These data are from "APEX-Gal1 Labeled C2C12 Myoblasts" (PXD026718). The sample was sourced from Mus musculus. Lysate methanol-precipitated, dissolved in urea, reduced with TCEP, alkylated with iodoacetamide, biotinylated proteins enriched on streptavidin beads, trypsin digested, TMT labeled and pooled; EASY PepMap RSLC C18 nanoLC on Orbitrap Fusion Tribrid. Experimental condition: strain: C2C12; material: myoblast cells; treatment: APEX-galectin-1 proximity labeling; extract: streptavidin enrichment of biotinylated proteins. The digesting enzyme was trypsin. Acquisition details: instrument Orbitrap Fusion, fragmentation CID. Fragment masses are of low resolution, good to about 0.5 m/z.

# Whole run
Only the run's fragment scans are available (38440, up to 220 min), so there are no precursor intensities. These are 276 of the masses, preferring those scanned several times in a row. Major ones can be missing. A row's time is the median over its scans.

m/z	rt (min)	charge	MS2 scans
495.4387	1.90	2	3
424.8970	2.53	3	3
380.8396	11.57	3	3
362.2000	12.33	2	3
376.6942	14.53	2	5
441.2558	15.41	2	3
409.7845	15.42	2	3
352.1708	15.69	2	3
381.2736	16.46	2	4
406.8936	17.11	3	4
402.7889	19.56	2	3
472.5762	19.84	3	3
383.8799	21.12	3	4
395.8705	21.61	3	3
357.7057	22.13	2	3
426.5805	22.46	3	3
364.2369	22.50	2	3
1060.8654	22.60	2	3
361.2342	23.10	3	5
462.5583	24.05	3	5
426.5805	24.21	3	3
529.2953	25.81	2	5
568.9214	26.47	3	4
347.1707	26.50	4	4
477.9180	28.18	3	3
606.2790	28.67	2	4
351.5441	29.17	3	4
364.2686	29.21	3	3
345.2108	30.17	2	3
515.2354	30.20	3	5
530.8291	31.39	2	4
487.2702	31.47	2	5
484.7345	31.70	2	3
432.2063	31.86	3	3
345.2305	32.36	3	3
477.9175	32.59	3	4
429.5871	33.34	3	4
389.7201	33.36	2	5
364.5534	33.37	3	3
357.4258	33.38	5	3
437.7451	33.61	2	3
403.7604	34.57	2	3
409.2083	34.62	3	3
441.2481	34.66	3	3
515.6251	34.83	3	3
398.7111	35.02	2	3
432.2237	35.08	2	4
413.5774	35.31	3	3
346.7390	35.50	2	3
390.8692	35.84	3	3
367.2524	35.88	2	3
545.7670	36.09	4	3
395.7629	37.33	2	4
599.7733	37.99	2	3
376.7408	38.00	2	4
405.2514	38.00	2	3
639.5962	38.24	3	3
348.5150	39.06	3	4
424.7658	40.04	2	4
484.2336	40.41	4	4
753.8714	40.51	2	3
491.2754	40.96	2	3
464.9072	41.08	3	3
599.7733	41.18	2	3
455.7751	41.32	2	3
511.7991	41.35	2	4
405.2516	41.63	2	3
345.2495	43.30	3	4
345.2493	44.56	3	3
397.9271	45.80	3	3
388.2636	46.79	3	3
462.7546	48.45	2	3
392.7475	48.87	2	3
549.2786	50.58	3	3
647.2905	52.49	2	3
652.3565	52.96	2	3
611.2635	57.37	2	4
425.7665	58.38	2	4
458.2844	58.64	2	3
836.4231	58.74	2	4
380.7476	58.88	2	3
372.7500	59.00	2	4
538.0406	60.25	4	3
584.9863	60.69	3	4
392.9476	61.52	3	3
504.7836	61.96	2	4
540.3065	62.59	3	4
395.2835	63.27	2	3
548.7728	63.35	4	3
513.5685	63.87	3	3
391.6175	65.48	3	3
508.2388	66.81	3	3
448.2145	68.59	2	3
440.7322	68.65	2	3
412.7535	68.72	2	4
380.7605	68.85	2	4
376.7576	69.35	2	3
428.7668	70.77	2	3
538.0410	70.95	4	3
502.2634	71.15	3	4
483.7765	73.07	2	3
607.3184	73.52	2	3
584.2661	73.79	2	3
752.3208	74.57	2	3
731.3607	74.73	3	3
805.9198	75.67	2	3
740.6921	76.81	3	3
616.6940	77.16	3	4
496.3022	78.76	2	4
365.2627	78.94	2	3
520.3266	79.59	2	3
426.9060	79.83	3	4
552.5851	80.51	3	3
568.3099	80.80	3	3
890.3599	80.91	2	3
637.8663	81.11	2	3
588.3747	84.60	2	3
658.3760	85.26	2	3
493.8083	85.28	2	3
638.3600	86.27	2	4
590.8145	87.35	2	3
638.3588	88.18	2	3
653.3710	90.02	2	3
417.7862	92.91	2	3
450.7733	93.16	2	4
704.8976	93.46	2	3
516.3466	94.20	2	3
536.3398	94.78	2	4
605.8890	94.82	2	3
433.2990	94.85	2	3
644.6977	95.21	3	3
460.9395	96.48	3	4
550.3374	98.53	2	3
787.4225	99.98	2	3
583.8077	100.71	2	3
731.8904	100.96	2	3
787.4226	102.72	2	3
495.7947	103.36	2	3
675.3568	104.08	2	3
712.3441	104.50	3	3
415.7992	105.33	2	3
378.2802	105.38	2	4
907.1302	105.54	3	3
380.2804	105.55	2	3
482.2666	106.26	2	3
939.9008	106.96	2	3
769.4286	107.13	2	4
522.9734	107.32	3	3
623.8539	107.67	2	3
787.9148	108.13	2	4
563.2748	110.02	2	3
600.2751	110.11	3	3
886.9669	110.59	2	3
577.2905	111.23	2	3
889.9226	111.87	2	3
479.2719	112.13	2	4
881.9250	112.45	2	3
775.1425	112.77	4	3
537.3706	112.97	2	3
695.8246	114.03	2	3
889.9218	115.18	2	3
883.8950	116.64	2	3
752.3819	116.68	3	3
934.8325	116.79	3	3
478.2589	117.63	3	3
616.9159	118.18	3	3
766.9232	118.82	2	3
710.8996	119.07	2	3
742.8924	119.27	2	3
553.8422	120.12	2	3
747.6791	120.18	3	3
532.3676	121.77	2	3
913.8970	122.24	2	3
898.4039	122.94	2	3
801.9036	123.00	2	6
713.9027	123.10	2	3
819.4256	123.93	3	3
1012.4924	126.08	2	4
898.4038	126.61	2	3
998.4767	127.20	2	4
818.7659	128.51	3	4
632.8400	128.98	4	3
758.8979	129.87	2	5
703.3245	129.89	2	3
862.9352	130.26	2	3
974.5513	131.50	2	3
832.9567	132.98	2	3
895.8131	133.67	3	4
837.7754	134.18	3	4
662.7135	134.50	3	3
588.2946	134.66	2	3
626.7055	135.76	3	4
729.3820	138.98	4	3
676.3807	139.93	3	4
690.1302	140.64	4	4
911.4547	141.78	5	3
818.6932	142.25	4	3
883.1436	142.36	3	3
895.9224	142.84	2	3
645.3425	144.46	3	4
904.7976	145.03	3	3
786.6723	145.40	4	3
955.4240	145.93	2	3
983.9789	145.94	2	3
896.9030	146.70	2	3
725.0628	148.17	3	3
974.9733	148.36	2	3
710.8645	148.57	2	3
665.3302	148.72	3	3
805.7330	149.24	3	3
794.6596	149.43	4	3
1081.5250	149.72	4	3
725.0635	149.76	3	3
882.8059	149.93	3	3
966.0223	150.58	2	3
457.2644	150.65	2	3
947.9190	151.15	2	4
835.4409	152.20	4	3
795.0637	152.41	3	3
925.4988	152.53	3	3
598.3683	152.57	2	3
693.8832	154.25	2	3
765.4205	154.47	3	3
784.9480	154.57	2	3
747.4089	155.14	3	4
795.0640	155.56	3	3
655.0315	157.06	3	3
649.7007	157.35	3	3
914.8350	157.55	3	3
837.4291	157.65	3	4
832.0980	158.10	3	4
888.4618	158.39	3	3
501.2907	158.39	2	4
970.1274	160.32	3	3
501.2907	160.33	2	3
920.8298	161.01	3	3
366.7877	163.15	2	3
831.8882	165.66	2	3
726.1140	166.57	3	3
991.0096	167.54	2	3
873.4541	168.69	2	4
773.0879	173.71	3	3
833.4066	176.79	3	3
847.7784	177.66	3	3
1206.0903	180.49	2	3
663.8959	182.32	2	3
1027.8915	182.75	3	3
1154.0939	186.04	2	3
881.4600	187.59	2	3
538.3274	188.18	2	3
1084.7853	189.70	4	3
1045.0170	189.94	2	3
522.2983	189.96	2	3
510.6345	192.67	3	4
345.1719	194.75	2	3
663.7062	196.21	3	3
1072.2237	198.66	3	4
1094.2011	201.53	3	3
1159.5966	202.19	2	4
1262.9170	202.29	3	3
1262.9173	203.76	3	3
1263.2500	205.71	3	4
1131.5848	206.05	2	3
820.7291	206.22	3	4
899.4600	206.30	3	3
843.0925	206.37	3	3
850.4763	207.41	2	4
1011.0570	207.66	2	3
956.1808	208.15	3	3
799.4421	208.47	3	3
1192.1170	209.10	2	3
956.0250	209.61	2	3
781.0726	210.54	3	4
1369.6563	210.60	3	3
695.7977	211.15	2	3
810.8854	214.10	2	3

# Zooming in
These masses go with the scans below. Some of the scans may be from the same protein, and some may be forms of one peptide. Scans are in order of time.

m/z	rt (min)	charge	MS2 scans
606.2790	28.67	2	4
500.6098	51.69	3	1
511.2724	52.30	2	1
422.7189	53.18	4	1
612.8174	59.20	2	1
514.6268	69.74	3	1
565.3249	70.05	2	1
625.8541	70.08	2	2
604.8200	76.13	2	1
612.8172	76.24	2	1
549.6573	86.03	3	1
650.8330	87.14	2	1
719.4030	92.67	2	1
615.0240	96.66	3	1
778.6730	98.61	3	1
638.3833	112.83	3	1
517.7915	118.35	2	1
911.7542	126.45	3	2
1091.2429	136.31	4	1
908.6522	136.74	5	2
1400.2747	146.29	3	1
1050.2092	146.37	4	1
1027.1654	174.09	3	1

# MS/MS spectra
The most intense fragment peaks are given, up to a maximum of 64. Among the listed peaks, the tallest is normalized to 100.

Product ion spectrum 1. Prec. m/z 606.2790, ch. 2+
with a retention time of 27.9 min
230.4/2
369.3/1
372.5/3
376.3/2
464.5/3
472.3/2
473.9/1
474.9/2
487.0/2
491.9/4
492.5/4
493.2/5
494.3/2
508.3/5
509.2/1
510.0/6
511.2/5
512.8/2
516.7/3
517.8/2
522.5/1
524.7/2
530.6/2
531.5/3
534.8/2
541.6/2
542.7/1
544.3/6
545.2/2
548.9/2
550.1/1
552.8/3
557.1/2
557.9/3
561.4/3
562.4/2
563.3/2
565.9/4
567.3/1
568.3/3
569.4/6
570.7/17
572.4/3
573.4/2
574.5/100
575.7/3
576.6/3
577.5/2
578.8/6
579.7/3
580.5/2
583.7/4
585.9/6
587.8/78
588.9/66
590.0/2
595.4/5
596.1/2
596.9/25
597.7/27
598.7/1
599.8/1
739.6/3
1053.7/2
Candidates: no peptide assigned

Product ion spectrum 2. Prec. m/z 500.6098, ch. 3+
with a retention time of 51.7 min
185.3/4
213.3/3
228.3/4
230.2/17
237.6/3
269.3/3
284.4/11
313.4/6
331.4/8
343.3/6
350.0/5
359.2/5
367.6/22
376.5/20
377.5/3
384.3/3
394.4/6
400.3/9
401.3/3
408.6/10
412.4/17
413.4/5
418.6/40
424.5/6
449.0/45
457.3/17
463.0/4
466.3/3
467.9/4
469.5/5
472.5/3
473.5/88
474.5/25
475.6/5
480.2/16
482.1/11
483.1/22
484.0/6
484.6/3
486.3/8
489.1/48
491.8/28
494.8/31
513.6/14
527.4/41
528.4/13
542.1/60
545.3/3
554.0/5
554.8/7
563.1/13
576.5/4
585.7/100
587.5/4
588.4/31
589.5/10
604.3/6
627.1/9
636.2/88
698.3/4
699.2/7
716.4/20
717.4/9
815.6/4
Candidates:
1) NDTSGEYK(tmt)K(tmt), probability 99%
From: Annexin A6 (Anxa6, P14824)
Matched peaks: {"y_1": 376.5, "y_2++": 367.6, "y_3++": 449.0, "y_4++": 513.6, "y_5++": 542.1, "y_6++": 585.7, "y_7++": 636.2, "b_2": 230.2, "b_3": 331.4, "b_6": 604.3, "b_8++": 563.1, "y_7-H2O++": 627.1, "b_2-NH3": 213.3, "b_4-H2O": 400.3, "prec-H2O+++": 494.8, "y_1 13C": 377.5, "b_4-H2O 13C": 401.3}

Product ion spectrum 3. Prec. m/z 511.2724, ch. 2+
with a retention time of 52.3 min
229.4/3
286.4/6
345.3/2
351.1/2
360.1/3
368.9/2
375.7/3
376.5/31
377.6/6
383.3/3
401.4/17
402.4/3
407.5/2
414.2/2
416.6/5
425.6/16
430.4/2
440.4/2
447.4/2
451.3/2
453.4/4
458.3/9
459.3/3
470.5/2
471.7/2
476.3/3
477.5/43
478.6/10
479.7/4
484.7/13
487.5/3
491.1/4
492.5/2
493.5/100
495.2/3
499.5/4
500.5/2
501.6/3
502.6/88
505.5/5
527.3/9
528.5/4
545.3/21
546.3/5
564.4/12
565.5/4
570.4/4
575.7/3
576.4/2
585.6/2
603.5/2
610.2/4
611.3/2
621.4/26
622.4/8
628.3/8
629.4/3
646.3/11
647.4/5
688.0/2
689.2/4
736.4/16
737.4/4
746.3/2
Candidates:
1) GDLDGSTK(tmt), probability 99%
From: Fibulin-2 (Fbln2, P37889)
Matched peaks: {"y_1": 376.5, "y_2": 477.5, "y_3": 564.4, "y_4": 621.4, "y_5": 736.4, "y_6++": 425.6, "b_3": 286.4, "b_4": 401.4, "b_5": 458.3, "b_6": 545.3, "b_7": 646.3, "b_4-H2O": 383.3, "b_6-H2O": 527.3, "b_7-H2O": 628.3, "prec-H2O++": 502.6, "y_1 13C": 377.6, "b_4 13C": 402.4, "y_2 13C": 478.6, "b_6 13C": 546.3, "y_3 13C": 565.5, "y_4 13C": 622.4, "b_7-H2O 13C": 629.4, "b_7 13C": 647.4, "y_5 13C": 737.4}

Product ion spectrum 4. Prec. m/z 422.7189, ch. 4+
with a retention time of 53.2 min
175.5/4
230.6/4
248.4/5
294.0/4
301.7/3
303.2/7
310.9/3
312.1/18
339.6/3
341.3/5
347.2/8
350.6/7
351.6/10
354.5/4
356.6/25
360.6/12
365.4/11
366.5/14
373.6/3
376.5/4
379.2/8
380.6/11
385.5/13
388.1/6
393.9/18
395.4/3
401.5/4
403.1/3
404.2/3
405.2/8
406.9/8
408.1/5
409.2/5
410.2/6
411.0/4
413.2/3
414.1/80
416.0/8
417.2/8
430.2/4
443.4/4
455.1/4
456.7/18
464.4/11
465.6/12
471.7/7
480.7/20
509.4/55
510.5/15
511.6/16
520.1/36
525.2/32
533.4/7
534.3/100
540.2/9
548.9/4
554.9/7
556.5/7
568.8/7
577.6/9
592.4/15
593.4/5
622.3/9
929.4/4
Candidates:
1) (tmt)-YAAGHTVHLSSC(cam)R, probability 99%
From: Fibulin-2 (Fbln2, P37889)
Matched peaks: {"y_4": 509.4, "y_5": 622.3, "y_6++": 380.6, "y_8++": 480.7, "y_9++": 548.9, "y_9+++": 366.5, "y_10++": 577.6, "y_10+++": 385.5, "b_2": 464.4, "b_4": 592.4, "b_7": 929.4, "b_7++": 465.6, "y_3-NH3": 405.2, "b_6-H2O++": 406.9, "b_8-H2O++": 525.2, "b_8+++ or b_5-H2O++": 356.6, "b_5++ or a_1": 365.4, "y_4 13C": 510.5, "b_4 13C": 593.4}

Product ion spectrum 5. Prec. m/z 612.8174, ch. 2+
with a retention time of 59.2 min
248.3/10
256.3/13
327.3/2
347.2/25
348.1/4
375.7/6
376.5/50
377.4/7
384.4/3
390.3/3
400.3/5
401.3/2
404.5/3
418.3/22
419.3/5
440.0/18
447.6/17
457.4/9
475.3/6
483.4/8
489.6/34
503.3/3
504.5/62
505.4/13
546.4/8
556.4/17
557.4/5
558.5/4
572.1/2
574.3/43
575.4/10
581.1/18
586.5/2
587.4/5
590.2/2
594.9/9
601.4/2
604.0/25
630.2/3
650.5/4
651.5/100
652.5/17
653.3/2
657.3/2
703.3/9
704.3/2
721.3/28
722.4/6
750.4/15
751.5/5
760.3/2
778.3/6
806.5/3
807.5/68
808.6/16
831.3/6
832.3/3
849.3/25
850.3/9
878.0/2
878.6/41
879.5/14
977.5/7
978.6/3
Candidates:
1) SC(cam)VAGVM(ox)GAK(tmt), probability 99%
From: Fibulin-2 (Fbln2, P37889)
Matched peaks: {"y_1": 376.5, "y_2": 447.6, "y_3": 504.5, "y_4": 651.5, "y_6": 807.5, "y_7": 878.6, "y_7++": 440.0, "y_8++": 489.6, "b_2": 248.3, "b_3": 347.2, "b_4": 418.3, "b_5": 475.3, "b_6": 574.3, "b_7": 721.3, "b_8": 778.3, "b_9": 849.3, "b_4-H2O": 400.3, "b_6-H2O": 556.4, "b_7-H2O": 703.3, "a_4": 390.3, "y_5 or a_8": 750.4, "prec-H2O++": 604.0, "y_1 13C": 377.4, "b_4 13C": 419.3, "y_3 13C": 505.4, "b_6-H2O 13C": 557.4, "b_6 13C": 575.4, "y_4 13C": 652.5, "b_7-H2O 13C": 704.3, "b_7 13C": 722.4, "y_6 13C": 808.6, "b_9 13C": 850.3, "y_7 13C": 879.5}

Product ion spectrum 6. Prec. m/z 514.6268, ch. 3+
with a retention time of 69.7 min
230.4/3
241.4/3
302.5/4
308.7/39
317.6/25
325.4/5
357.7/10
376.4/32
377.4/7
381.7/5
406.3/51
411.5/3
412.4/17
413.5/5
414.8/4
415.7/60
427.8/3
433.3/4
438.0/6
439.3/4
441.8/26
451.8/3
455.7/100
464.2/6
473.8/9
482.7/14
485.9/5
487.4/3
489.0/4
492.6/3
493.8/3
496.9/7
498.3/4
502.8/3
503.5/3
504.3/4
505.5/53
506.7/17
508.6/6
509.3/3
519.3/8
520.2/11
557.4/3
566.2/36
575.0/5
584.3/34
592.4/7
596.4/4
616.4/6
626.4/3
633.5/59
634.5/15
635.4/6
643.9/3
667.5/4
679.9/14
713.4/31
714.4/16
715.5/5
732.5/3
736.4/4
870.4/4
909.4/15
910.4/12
Candidates:
1) SPARPGFPVQEK(tmt), probability 99%
From: Fibulin-2 (Fbln2, P37889)
Matched peaks: {"y_1": 376.4, "y_2": 505.5, "y_3": 633.5, "y_3++": 317.6, "y_4": 732.5, "y_5++": 415.7, "y_6++": 489.0, "b_4": 412.4, "b_5": 509.3, "b_7": 713.4, "b_9": 909.4, "b_9++": 455.7, "b_10++": 519.3, "b_11++": 584.3, "y_2-H2O": 487.4, "y_8++ or b_6": 566.2, "y_1 13C": 377.4, "b_4 13C": 413.5, "y_3 13C": 634.5, "b_7 13C": 714.4}

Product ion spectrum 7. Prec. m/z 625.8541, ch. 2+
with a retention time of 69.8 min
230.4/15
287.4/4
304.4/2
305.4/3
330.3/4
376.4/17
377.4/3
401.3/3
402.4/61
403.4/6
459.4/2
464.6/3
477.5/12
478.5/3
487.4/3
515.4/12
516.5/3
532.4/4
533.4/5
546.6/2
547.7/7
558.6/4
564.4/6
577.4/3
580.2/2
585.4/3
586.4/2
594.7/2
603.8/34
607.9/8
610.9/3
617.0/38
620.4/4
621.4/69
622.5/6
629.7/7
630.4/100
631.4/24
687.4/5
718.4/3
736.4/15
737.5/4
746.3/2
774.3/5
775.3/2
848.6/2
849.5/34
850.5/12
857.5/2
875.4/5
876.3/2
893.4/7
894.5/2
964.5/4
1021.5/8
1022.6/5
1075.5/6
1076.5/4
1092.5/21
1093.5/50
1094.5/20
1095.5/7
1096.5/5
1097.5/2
Against scan 3, this peptide measures about 229.16 Da heavier. The peaks in common include scan 3's y_1, y_2, y_3, y_4 and y_5. Moved by the same mass: that scan's b_3 to 515.4, b_4 to 630.4, b_5 to 687.4, b_6 to 774.3.
Candidates:
1) (tmt)-GDLDGSTK(tmt), probability 99%
From: Fibulin-2 (Fbln2, P37889)
Matched peaks: {"y_1": 376.4, "y_2": 477.5, "y_3": 564.4, "y_4": 621.4, "y_5": 736.4, "y_6": 849.5, "b_1": 287.4, "b_2": 402.4, "b_3": 515.4, "b_4": 630.4, "b_5": 687.4, "b_6": 774.3, "y_2-H2O": 459.4, "b_7-H2O": 857.5, "a_3": 487.4, "prec-H2O++": 617.0, "y_1 13C": 377.4, "b_2 13C": 403.4, "y_2 13C": 478.5, "b_3 13C": 516.5, "y_4 13C": 622.5, "b_4 13C": 631.4, "y_5 13C": 737.5, "b_6 13C": 775.3, "y_6 13C": 850.5}

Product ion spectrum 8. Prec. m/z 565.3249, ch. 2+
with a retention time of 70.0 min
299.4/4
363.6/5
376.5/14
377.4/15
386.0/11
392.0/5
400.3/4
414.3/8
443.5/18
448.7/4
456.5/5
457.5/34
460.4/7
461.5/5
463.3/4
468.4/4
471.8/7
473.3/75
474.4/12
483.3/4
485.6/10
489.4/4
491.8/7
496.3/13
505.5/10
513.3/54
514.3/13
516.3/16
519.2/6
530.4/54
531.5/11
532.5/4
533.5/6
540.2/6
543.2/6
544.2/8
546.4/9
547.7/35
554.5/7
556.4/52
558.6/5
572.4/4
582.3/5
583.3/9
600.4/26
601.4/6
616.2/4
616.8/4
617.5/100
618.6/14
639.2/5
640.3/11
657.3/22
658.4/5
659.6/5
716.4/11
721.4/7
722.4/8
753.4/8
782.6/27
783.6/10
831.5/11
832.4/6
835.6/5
Candidates:
1) ANIDVSGPK(tmt), probability 99%
From: AHNAK nucleoprotein (Ahnak, E9Q616)
Matched peaks: {"y_1": 376.5, "y_3": 530.4, "y_4": 617.5, "y_5": 716.4, "y_6": 831.5, "b_3": 299.4, "b_4": 414.3, "b_5": 513.3, "b_6": 600.4, "b_7": 657.3, "b_5-NH3": 496.3, "b_6-H2O": 582.3, "b_6-NH3": 583.3, "b_7-NH3": 640.3, "a_6": 572.4, "y_2 or y_7++": 473.3, "prec-H2O++": 556.4, "b_5 13C": 514.3, "y_3 13C": 531.5, "b_6 13C": 601.4, "y_4 13C": 618.6, "b_7 13C": 658.4, "y_6 13C": 832.4}

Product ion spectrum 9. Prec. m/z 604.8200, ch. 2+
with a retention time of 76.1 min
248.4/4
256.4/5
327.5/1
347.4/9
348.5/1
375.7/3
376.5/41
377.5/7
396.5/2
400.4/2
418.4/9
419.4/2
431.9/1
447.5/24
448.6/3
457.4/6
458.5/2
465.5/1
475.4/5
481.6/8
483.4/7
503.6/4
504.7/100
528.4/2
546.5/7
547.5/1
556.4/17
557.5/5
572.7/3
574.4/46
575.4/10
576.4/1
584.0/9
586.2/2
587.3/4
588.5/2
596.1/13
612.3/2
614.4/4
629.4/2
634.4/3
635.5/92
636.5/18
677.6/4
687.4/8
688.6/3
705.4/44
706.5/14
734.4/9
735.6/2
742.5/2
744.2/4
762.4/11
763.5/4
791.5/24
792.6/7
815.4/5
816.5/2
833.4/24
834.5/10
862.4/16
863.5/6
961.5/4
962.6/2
Relative to scan 5, the neutral mass is about 15.99 Da lighter. The peaks in common include that scan's b_3, b_4, b_5, b_6, y_1, y_2 and y_3. Moved by the same mass: scan 5's b_7 to 705.4, b_8 to 762.4, b_9 to 833.4, y_4 to 635.5, y_6 to 791.5.
Candidates:
1) SC(cam)VAGVMGAK(tmt), probability 99%
From: Fibulin-2 (Fbln2, P37889)
Matched peaks: {"y_1": 376.5, "y_2": 447.5, "y_3": 504.7, "y_4": 635.5, "y_5": 734.4, "y_6": 791.5, "y_7": 862.4, "y_8": 961.5, "y_8++": 481.6, "b_3": 347.4, "b_4": 418.4, "b_5": 475.4, "b_6": 574.4, "b_7": 705.4, "b_8": 762.4, "b_9": 833.4, "b_5-H2O": 457.4, "b_6-H2O": 556.4, "b_7-H2O": 687.4, "b_9-H2O": 815.4, "prec-H2O++": 596.1, "y_1 13C": 377.5, "b_4 13C": 419.4, "y_2 13C": 448.6, "b_5-H2O 13C": 458.5, "b_6-H2O 13C": 557.5, "b_6 13C": 575.4, "y_4 13C": 636.5, "b_7 13C": 706.5, "y_5 13C": 735.6, "b_8 13C": 763.5, "y_6 13C": 792.6, "b_9-H2O 13C": 816.5, "b_9 13C": 834.5, "y_7 13C": 863.5, "y_8 13C": 962.6}

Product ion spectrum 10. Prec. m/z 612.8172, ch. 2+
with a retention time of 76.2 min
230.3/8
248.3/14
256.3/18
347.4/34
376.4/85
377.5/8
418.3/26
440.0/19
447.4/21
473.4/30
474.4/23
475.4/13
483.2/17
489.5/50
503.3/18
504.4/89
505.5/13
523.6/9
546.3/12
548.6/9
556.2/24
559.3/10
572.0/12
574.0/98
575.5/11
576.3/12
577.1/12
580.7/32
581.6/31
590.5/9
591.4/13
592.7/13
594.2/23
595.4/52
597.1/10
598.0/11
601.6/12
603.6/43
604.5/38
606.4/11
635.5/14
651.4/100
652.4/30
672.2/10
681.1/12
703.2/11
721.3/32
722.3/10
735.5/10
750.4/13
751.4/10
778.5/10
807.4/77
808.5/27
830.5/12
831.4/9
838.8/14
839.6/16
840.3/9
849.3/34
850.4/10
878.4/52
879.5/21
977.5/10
The same precursor as scan 5, but 17 min later. Shared peaks include that scan's y_1, y_2, y_3, y_4, y_6, y_7, y_7++ and y_8++.
Candidates:
1) SC(cam)VAGVM(ox)GAK(tmt), probability 99%
From: Fibulin-2 (Fbln2, P37889)
Matched peaks: {"y_1": 376.4, "y_2": 447.4, "y_3": 504.4, "y_4": 651.4, "y_5": 750.4, "y_6": 807.4, "y_7": 878.4, "y_7++": 440.0, "y_8": 977.5, "y_8++": 489.5, "b_3": 347.4, "b_4": 418.3, "b_7": 721.3, "b_8": 778.5, "b_9": 849.3, "b_6-H2O": 556.2, "prec-H2O++": 603.6, "y_1 13C": 377.5, "y_3 13C": 505.5, "y_4 13C": 652.4, "b_7 13C": 722.3, "y_6 13C": 808.5, "b_9 13C": 850.4, "y_7 13C": 879.5}

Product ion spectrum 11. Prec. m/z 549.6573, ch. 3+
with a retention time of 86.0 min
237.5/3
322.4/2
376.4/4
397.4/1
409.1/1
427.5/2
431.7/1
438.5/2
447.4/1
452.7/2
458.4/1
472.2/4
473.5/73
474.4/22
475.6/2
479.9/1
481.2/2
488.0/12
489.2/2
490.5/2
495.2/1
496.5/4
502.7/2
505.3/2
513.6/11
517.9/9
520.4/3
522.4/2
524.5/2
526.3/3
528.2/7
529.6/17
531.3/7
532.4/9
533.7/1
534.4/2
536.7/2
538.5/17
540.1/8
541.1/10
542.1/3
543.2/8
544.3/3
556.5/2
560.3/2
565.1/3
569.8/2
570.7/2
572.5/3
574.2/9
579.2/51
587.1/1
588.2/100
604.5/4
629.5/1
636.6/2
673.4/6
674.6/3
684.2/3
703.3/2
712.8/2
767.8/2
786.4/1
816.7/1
Candidates:
1) VK(tmt)GDMDVTVPK(tmt), probability 85%
From: AHNAK nucleoprotein (Ahnak, E9Q616)
Matched peaks: {"y_1": 376.4, "y_2": 473.5, "y_3": 572.5, "y_4": 673.4, "b_6++": 438.5, "b_7++": 488.0, "b_8++": 538.5, "b_9++": 588.2, "b_10++": 636.6, "b_3-H2O": 496.5, "b_8-H2O++": 529.6, "b_9-H2O++": 579.2, "y_2 13C": 474.4}

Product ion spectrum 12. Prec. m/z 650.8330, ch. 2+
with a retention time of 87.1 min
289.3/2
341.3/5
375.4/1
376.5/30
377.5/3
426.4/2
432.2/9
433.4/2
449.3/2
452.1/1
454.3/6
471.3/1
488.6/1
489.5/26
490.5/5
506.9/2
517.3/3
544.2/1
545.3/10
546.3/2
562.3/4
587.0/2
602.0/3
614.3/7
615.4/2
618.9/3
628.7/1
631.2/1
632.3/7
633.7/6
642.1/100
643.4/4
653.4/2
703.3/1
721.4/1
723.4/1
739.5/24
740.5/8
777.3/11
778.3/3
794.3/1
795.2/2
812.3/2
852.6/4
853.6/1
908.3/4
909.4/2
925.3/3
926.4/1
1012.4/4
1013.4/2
Candidates:
1) QC(cam)C(cam)ISYLK(tmt), probability 99%
From: Fibulin-2 (Fbln2, P37889)
Matched peaks: {"y_1": 376.5, "y_2": 489.5, "y_4": 739.5, "y_5": 852.6, "b_3": 449.3, "b_4": 562.3, "b_7": 925.3, "b_3-NH3": 432.2, "b_4-NH3": 545.3, "b_5-NH3": 632.3, "b_6-NH3": 795.2, "b_7-NH3": 908.3, "prec-H2O++": 642.1, "y_1 13C": 377.5, "b_3-NH3 13C": 433.4, "y_2 13C": 490.5, "b_4-NH3 13C": 546.3, "y_4 13C": 740.5, "y_5 13C": 853.6, "b_7-NH3 13C": 909.4, "b_7 13C": 926.4}

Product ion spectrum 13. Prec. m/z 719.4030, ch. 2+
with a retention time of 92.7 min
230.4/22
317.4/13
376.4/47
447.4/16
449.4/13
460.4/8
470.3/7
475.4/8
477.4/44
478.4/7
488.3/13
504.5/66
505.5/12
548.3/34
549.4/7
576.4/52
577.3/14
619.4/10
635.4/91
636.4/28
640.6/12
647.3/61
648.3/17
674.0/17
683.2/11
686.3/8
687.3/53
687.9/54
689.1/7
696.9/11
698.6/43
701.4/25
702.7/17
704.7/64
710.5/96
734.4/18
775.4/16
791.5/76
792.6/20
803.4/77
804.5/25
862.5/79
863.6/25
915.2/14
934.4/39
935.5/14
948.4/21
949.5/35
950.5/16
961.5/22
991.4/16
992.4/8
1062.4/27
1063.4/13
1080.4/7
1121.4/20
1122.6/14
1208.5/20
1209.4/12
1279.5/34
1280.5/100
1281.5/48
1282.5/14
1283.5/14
Compared with scan 9, the neutral mass is about 229.17 Da heavier. Shared peaks include scan 9's y_1, y_2, y_3, y_4, y_5, y_6, y_7 and y_8. Shifted by that mass: scan 9's b_3 to 576.4, b_4 to 647.3, b_6 to 803.4, b_7 to 934.4, b_8 to 991.4.
Candidates:
1) (tmt)-SC(cam)VAGVMGAK(tmt), probability 99%
From: Fibulin-2 (Fbln2, P37889)
Matched peaks: {"y_1": 376.4, "y_2": 447.4, "y_3": 504.5, "y_4": 635.4, "y_5": 734.4, "y_6": 791.5, "y_7": 862.5, "y_8": 961.5, "y_9": 1121.4, "b_1": 317.4, "b_2": 477.4, "b_3": 576.4, "b_4": 647.3, "b_6": 803.4, "b_7": 934.4, "b_8": 991.4, "b_9": 1062.4, "b_5-H2O": 686.3, "a_2": 449.4, "a_3": 548.3, "a_4": 619.4, "a_6": 775.4, "prec-H2O++": 710.5, "b_2 13C": 478.4, "y_3 13C": 505.5, "b_3 13C": 577.3, "y_4 13C": 636.4, "b_4 13C": 648.3, "y_6 13C": 792.6, "b_6 13C": 804.5, "y_7 13C": 863.6, "b_7 13C": 935.5, "b_8 13C": 992.4, "b_9 13C": 1063.4, "y_9 13C": 1122.6}

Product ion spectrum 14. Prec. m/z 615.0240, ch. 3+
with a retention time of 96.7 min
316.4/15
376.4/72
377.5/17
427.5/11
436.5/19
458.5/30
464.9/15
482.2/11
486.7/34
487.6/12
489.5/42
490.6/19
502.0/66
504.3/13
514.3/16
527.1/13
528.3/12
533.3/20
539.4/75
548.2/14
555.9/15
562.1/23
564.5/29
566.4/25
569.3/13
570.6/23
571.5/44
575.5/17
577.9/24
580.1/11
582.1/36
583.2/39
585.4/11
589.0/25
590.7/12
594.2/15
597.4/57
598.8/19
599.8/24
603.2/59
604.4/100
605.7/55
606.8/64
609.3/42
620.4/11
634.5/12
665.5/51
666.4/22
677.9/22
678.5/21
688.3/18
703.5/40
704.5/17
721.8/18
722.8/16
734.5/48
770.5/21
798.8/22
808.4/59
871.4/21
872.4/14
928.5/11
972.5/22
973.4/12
Candidates:
1) VEGDLK(tmt)GPDVDIK(tmt), probability 99%
From: AHNAK nucleoprotein (Ahnak, E9Q616)
Matched peaks: {"y_1": 376.4, "y_2": 489.5, "y_3": 604.4, "y_4": 703.5, "y_6++": 458.5, "y_7": 972.5, "y_7++": 486.7, "y_8++": 665.5, "y_11++": 808.4, "y_11+++": 539.4, "y_12+++": 582.1, "b_5": 514.3, "b_6": 871.4, "b_6++": 436.5, "b_7": 928.5, "b_7++": 464.9, "b_10++": 620.4, "b_11++": 677.9, "b_12++": 734.5, "prec-H2O+++": 609.3, "y_1 13C": 377.5, "y_2 13C": 490.6, "y_4 13C": 704.5, "b_6 13C": 872.4, "y_7 13C": 973.4}

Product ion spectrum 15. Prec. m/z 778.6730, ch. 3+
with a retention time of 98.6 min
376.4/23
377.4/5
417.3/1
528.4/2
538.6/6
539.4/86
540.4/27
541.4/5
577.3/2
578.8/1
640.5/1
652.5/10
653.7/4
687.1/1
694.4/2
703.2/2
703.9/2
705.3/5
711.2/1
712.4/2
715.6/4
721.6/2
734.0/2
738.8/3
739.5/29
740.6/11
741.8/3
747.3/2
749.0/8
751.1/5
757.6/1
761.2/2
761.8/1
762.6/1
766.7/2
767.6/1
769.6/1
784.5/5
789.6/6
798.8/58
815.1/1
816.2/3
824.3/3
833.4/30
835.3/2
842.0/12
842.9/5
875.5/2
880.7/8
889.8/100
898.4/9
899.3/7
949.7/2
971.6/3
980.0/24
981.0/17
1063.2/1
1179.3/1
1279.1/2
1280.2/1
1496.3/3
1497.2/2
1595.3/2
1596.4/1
Candidates:
1) EGETC(cam)GAEDNDTC(cam)GVSLYK(tmt), probability 99%
From: Fibulin-2 (Fbln2, P37889)
Matched peaks: {"y_1": 376.4, "y_2": 539.4, "y_3": 652.5, "y_4": 739.5, "y_11++": 751.1, "b_5": 577.3, "b_7": 705.3, "b_14++": 749.0, "b_15++": 798.8, "b_17++": 898.4, "b_18++": 980.0, "y_4-H2O": 721.6, "b_16++ or y_13-H2O++": 842.0, "y_1 13C": 377.4, "y_2 13C": 540.4, "y_3 13C": 653.7, "y_4 13C": 740.6}

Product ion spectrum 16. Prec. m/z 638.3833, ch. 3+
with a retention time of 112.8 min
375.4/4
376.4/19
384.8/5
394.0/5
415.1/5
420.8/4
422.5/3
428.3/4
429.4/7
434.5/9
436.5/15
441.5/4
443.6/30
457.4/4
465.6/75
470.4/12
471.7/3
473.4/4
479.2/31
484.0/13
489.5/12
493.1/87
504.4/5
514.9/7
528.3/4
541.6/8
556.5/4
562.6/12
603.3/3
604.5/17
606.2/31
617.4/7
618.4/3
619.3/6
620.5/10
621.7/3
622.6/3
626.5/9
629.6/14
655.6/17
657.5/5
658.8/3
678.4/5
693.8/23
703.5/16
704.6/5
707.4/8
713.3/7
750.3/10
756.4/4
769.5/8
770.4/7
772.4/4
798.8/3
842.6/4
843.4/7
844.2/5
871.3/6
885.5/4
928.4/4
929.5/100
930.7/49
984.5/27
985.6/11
Candidates:
1) VEGEIK(tmt)VPEVDIK(tmt), probability 99%
From: AHNAK nucleoprotein (Ahnak, E9Q616)
Matched peaks: {"y_1": 376.4, "y_2": 489.5, "y_3": 604.5, "y_4": 703.5, "y_6": 929.5, "y_6++": 465.6, "y_7++": 514.9, "y_8++": 693.8, "y_9++": 750.3, "y_11+++": 562.6, "b_5": 528.3, "b_6": 885.5, "b_6++": 443.6, "b_7": 984.5, "b_7++": 493.1, "b_9++": 606.2, "b_10++": 655.6, "b_12++": 769.5, "b_6-H2O++": 434.5, "b_7-H2O++": 484.0, "y_4 13C": 704.6, "b_7 13C": 985.6}

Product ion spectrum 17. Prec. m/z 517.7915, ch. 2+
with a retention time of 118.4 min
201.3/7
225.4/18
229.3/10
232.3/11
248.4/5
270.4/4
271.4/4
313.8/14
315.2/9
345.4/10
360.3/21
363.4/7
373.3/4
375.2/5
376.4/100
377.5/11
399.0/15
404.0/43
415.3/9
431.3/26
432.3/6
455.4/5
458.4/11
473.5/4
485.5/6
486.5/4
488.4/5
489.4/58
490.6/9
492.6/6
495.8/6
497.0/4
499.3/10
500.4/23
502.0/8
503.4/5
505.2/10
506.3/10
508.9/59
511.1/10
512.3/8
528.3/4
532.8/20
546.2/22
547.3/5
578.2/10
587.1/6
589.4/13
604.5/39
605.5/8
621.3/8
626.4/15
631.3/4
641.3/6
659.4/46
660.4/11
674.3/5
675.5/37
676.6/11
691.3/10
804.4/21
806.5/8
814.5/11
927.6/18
Candidates:
1) DLMADLK(tmt), probability 95%
From: Annexin A6 (Anxa6, P14824)
Matched peaks: {"y_1": 376.4, "y_2": 489.4, "y_3": 604.5, "y_4": 675.5, "y_5": 806.5, "y_5++": 404.0, "b_2": 229.3, "b_3": 360.3, "b_4": 431.3, "b_5": 546.2, "b_6": 659.4, "b_5-H2O": 528.3, "b_6-H2O": 641.3, "a_2": 201.3, "prec-H2O++": 508.9, "y_1 13C": 377.5, "b_4 13C": 432.3, "y_2 13C": 490.6, "b_5 13C": 547.3, "y_3 13C": 605.5, "b_6 13C": 660.4, "y_4 13C": 676.6}

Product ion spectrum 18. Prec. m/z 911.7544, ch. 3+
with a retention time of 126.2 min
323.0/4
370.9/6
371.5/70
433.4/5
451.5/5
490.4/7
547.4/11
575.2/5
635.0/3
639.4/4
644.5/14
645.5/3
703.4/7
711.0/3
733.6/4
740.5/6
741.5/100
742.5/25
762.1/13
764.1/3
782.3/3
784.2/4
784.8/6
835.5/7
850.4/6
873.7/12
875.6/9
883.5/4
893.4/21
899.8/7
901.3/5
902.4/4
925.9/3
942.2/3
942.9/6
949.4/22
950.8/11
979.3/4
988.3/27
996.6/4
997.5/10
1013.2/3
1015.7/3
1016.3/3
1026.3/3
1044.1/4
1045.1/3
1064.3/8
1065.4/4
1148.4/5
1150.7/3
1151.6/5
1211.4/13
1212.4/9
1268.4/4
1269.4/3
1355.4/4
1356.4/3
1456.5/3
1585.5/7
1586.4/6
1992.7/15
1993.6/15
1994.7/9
Candidates:
1) VPAGQSYFVDFGSTEC(cam)SC(cam)PPGGGK(tmt), probability 99%
From: Fibulin-2 (Fbln2, P37889)
Matched peaks: {"y_2": 433.4, "y_3": 490.4, "y_4": 547.4, "y_5": 644.5, "y_6": 741.5, "y_6++": 371.5, "y_7": 901.3, "y_7++": 451.5, "y_9": 1148.4, "y_10++": 639.4, "y_12++": 733.6, "y_13++": 762.1, "y_14++": 835.5, "y_15++": 893.4, "b_7": 703.4, "b_8": 850.4, "b_9": 949.4, "b_10": 1064.3, "b_11": 1211.4, "b_12": 1268.4, "b_12++": 635.0, "b_13": 1355.4, "b_14": 1456.5, "b_16++": 873.7, "b_18": 1992.7, "y_7-H2O": 883.5, "y_5 13C": 645.5, "y_6 13C": 742.5, "y_7 13C": 902.4, "b_10 13C": 1065.4, "b_11 13C": 1212.4, "b_12 13C": 1269.4, "b_13 13C": 1356.4, "b_18 13C": 1993.6}

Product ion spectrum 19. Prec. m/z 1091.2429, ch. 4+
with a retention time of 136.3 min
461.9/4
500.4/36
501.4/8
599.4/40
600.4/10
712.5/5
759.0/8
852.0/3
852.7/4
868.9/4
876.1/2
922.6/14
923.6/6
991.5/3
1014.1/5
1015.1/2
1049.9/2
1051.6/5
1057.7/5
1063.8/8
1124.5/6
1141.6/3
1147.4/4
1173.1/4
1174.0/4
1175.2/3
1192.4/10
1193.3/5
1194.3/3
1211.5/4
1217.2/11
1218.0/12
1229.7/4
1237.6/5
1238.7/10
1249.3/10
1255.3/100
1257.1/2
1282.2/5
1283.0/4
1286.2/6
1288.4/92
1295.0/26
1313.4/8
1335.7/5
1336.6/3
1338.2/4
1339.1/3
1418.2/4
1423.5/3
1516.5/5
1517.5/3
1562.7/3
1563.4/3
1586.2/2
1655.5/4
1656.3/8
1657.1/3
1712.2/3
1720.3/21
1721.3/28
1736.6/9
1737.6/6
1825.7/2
Candidates:
1) (tmt)-AEGQSC(cam)ESNPNLGYPC(cam)N(deam)HVMLSC(cam)C(cam)EGEEPLIVPEVR, probability 70%
2) (tmt)-AEGQSC(cam)ESNPN(deam)LGYPC(cam)NHVMLSC(cam)C(cam)EGEEPLIVPEVR, probability 5%
Same sequence; the site is what is uncertain.
From: Fibulin-2 (Fbln2, P37889), if the peptide is right
Matched peaks, assuming the first: {"y_4": 500.4, "y_5": 599.4, "y_6": 712.5, "y_8": 922.6, "y_8++": 461.9, "y_9": 1051.6, "y_11": 1237.6, "y_22++": 1313.4, "b_7": 991.5, "b_9": 1192.4, "b_14": 1736.6, "b_19++": 1173.1, "b_20++": 1238.7, "b_21++": 1295.0, "b_25++": 1563.4, "b_27++": 1656.3, "b_30++": 1825.7, "y_4 13C": 501.4, "y_5 13C": 600.4, "y_8 13C": 923.6, "b_9 13C": 1193.3, "b_14 13C": 1737.6}

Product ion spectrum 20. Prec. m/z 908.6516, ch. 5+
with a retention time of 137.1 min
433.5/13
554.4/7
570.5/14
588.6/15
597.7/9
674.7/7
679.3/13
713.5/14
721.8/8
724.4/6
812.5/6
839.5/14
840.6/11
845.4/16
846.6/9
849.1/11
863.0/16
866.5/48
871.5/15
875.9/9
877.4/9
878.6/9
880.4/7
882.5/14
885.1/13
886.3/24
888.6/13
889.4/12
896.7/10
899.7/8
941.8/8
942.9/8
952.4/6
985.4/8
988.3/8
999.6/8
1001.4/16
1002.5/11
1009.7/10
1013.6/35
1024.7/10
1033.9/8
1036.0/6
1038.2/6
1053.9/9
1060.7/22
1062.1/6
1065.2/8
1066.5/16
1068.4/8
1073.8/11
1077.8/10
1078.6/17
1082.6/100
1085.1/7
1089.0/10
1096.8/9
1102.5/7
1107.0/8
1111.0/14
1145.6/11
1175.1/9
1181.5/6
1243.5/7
Candidates: unidentified

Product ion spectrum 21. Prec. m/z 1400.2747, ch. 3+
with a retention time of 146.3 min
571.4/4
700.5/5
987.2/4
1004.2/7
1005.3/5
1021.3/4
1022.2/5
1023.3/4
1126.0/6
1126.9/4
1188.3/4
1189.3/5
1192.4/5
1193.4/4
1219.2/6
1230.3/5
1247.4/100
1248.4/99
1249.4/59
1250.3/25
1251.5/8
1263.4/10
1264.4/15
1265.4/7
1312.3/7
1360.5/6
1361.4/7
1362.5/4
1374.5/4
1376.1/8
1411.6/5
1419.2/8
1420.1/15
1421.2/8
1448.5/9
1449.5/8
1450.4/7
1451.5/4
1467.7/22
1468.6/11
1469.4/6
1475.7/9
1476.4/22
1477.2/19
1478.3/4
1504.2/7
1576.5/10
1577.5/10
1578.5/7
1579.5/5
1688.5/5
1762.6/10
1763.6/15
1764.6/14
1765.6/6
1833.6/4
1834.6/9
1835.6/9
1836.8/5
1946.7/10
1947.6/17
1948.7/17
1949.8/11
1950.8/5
Candidates:
1) (tmt)-DLIETC(cam)C(cam)AAGQQWAIDNDEC(cam)QEIPEN(deam)GAQSDIC(cam)R at M+2, probability 60%
From: Fibulin-2 (Fbln2, P37889), if the peptide is right
Matched peaks: {"y_9": 1021.3, "y_11": 1247.4, "y_12": 1360.5, "y_19++": 1126.0, "y_25++": 1467.7, "b_8": 1192.4, "b_9": 1263.4, "b_11": 1448.5, "b_12": 1576.5, "b_13": 1762.6, "b_14": 1833.6, "b_15": 1946.7, "b_22++": 1419.2, "b_23++": 1475.7, "y_9-NH3": 1004.2, "y_11-NH3": 1230.3, "y_9-NH3 13C": 1005.3, "b_8 13C": 1193.4, "y_11 13C": 1248.4, "b_11 13C": 1449.5, "b_12 13C": 1577.5}

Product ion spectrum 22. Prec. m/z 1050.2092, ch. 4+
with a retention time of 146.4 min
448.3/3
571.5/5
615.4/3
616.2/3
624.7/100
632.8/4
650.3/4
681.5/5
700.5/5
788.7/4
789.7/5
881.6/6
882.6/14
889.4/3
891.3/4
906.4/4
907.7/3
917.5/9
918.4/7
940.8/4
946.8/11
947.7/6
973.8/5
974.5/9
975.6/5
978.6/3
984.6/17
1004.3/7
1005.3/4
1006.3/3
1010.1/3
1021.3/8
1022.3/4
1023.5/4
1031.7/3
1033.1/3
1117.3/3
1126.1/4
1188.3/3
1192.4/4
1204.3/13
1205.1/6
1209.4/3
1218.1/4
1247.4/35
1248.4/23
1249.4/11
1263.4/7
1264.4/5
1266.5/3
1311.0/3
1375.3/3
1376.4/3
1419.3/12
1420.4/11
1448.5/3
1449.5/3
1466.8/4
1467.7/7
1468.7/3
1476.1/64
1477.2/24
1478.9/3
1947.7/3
Candidates:
1) (tmt)-DLIETC(cam)C(cam)AAGQQWAIDNDEC(cam)QEIPEN(deam)GAQSDIC(cam)R at M+1, probability 85%
From: Fibulin-2 (Fbln2, P37889)
Matched peaks: {"y_3": 448.3, "y_5": 650.3, "y_8": 906.4, "y_9": 1021.3, "y_11": 1247.4, "y_11++": 624.7, "y_19++": 1126.1, "y_21++": 1218.1, "y_22++": 1311.0, "y_23++": 1375.3, "y_25++": 1467.7, "b_4": 700.5, "b_8": 1192.4, "b_9": 1263.4, "b_11": 1448.5, "b_14++": 917.5, "b_22++": 1419.3, "b_23++": 1476.1, "y_9-NH3": 1004.3, "y_9-NH3 13C": 1005.3, "y_9 13C": 1022.3, "y_11 13C": 1248.4, "b_9 13C": 1264.4, "b_11 13C": 1449.5}

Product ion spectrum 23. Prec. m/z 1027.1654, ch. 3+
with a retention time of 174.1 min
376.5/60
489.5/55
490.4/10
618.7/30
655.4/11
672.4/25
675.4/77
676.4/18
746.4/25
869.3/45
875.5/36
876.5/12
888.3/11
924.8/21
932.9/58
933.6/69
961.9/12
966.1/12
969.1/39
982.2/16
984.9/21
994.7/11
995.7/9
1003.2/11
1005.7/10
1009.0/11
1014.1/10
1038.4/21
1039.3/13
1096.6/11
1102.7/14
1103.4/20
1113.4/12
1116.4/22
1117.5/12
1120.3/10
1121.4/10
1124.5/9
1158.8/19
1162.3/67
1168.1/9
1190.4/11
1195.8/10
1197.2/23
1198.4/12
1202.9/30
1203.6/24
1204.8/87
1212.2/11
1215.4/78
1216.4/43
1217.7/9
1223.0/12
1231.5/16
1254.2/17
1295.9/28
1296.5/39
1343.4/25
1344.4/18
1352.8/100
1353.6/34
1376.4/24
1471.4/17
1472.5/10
Candidates:
1) ENDDVVSEDLVQQDVQDLYEAGELK(tmt), probability 99%
From: Annexin A6 (Anxa6, P14824)
Matched peaks: {"y_1": 376.5, "y_2": 489.5, "y_4": 675.4, "y_5": 746.4, "y_6": 875.5, "y_7": 1038.4, "y_13++": 869.3, "y_14++": 932.9, "y_17++": 1096.6, "y_19++": 1204.8, "y_20++": 1254.2, "b_8": 888.3, "b_9": 1003.2, "b_10": 1116.4, "b_11": 1215.4, "b_19++": 1103.4, "b_21++": 1202.9, "b_22++": 1231.5, "b_23++": 1296.5, "b_24++": 1352.8, "y_19-H2O++": 1195.8, "b_20-H2O++": 1158.8, "b_6 or b_12++": 672.4, "b_12 or b_24-H2O++": 1343.4, "y_2 13C": 490.4, "y_4 13C": 676.4, "y_6 13C": 876.5, "b_10 13C": 1117.5, "b_11 13C": 1216.4}

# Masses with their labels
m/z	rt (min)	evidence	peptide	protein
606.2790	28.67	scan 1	unassigned	-
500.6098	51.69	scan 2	NDTSGEYK(tmt)K(tmt)	Anxa6
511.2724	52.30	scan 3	GDLDGSTK(tmt)	Fbln2
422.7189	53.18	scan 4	(tmt)-YAAGHTVHLSSC(cam)R	Fbln2
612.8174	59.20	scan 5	SC(cam)VAGVM(ox)GAK(tmt)	Fbln2
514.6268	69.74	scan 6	SPARPGFPVQEK(tmt)	Fbln2
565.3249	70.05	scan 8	ANIDVSGPK(tmt)	Ahnak
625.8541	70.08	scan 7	(tmt)-GDLDGSTK(tmt)	Fbln2
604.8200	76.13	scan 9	SC(cam)VAGVMGAK(tmt)	Fbln2
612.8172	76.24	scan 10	SC(cam)VAGVM(ox)GAK(tmt)	Fbln2
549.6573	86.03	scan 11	VK(tmt)GDMDVTVPK(tmt)	Ahnak
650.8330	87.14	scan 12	QC(cam)C(cam)ISYLK(tmt)	Fbln2
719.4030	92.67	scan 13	(tmt)-SC(cam)VAGVMGAK(tmt)	Fbln2
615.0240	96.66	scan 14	VEGDLK(tmt)GPDVDIK(tmt)	Ahnak
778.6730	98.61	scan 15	EGETC(cam)GAEDNDTC(cam)GVSLYK(tmt)	Fbln2
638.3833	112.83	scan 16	VEGEIK(tmt)VPEVDIK(tmt)	Ahnak
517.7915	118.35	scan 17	DLMADLK(tmt)	Anxa6
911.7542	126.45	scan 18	VPAGQSYFVDFGSTEC(cam)SC(cam)PPGGGK(tmt)	Fbln2
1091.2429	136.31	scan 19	(tmt)-AEGQSC(cam)ESNPNLGYPC(cam)N(deam)HVMLSC(cam)C(cam)EGEEPLIVPEVR (uncertain)	Fbln2, if the peptide is right
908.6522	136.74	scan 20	unassigned	-
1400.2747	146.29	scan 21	(tmt)-DLIETC(cam)C(cam)AAGQQWAIDNDEC(cam)QEIPEN(deam)GAQSDIC(cam)R at M+2 (uncertain)	Fbln2, if the peptide is right
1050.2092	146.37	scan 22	(tmt)-DLIETC(cam)C(cam)AAGQQWAIDNDEC(cam)QEIPEN(deam)GAQSDIC(cam)R at M+1	Fbln2
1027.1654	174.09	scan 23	ENDDVVSEDLVQQDVQDLYEAGELK(tmt)	Anxa6

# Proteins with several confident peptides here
- Scans 2, 17 and 23: 3 peptides of Annexin A6 (Anxa6, P14824). These scans cover residues 167-191, 307-315 and 412-418 of its 673 residues.
- Scans 3, 4, 5, 6, 7, 9, 10, 12, 13, 15, 18 and 22: 8 peptides of Fibulin-2 (Fbln2, P37889). These scans cover residues 82-105, 145-157, 303-314, 422-463, 468-475 and 478-506 of its 1221 residues. Scans 19 and 21 may belong here too.
- Scans 8, 11, 14 and 16: 4 peptides of AHNAK nucleoprotein (Ahnak, E9Q616). These scans cover residues 1208-1218, 1530-1538, 2590-2602 and 2716-2728 of its 5656 residues.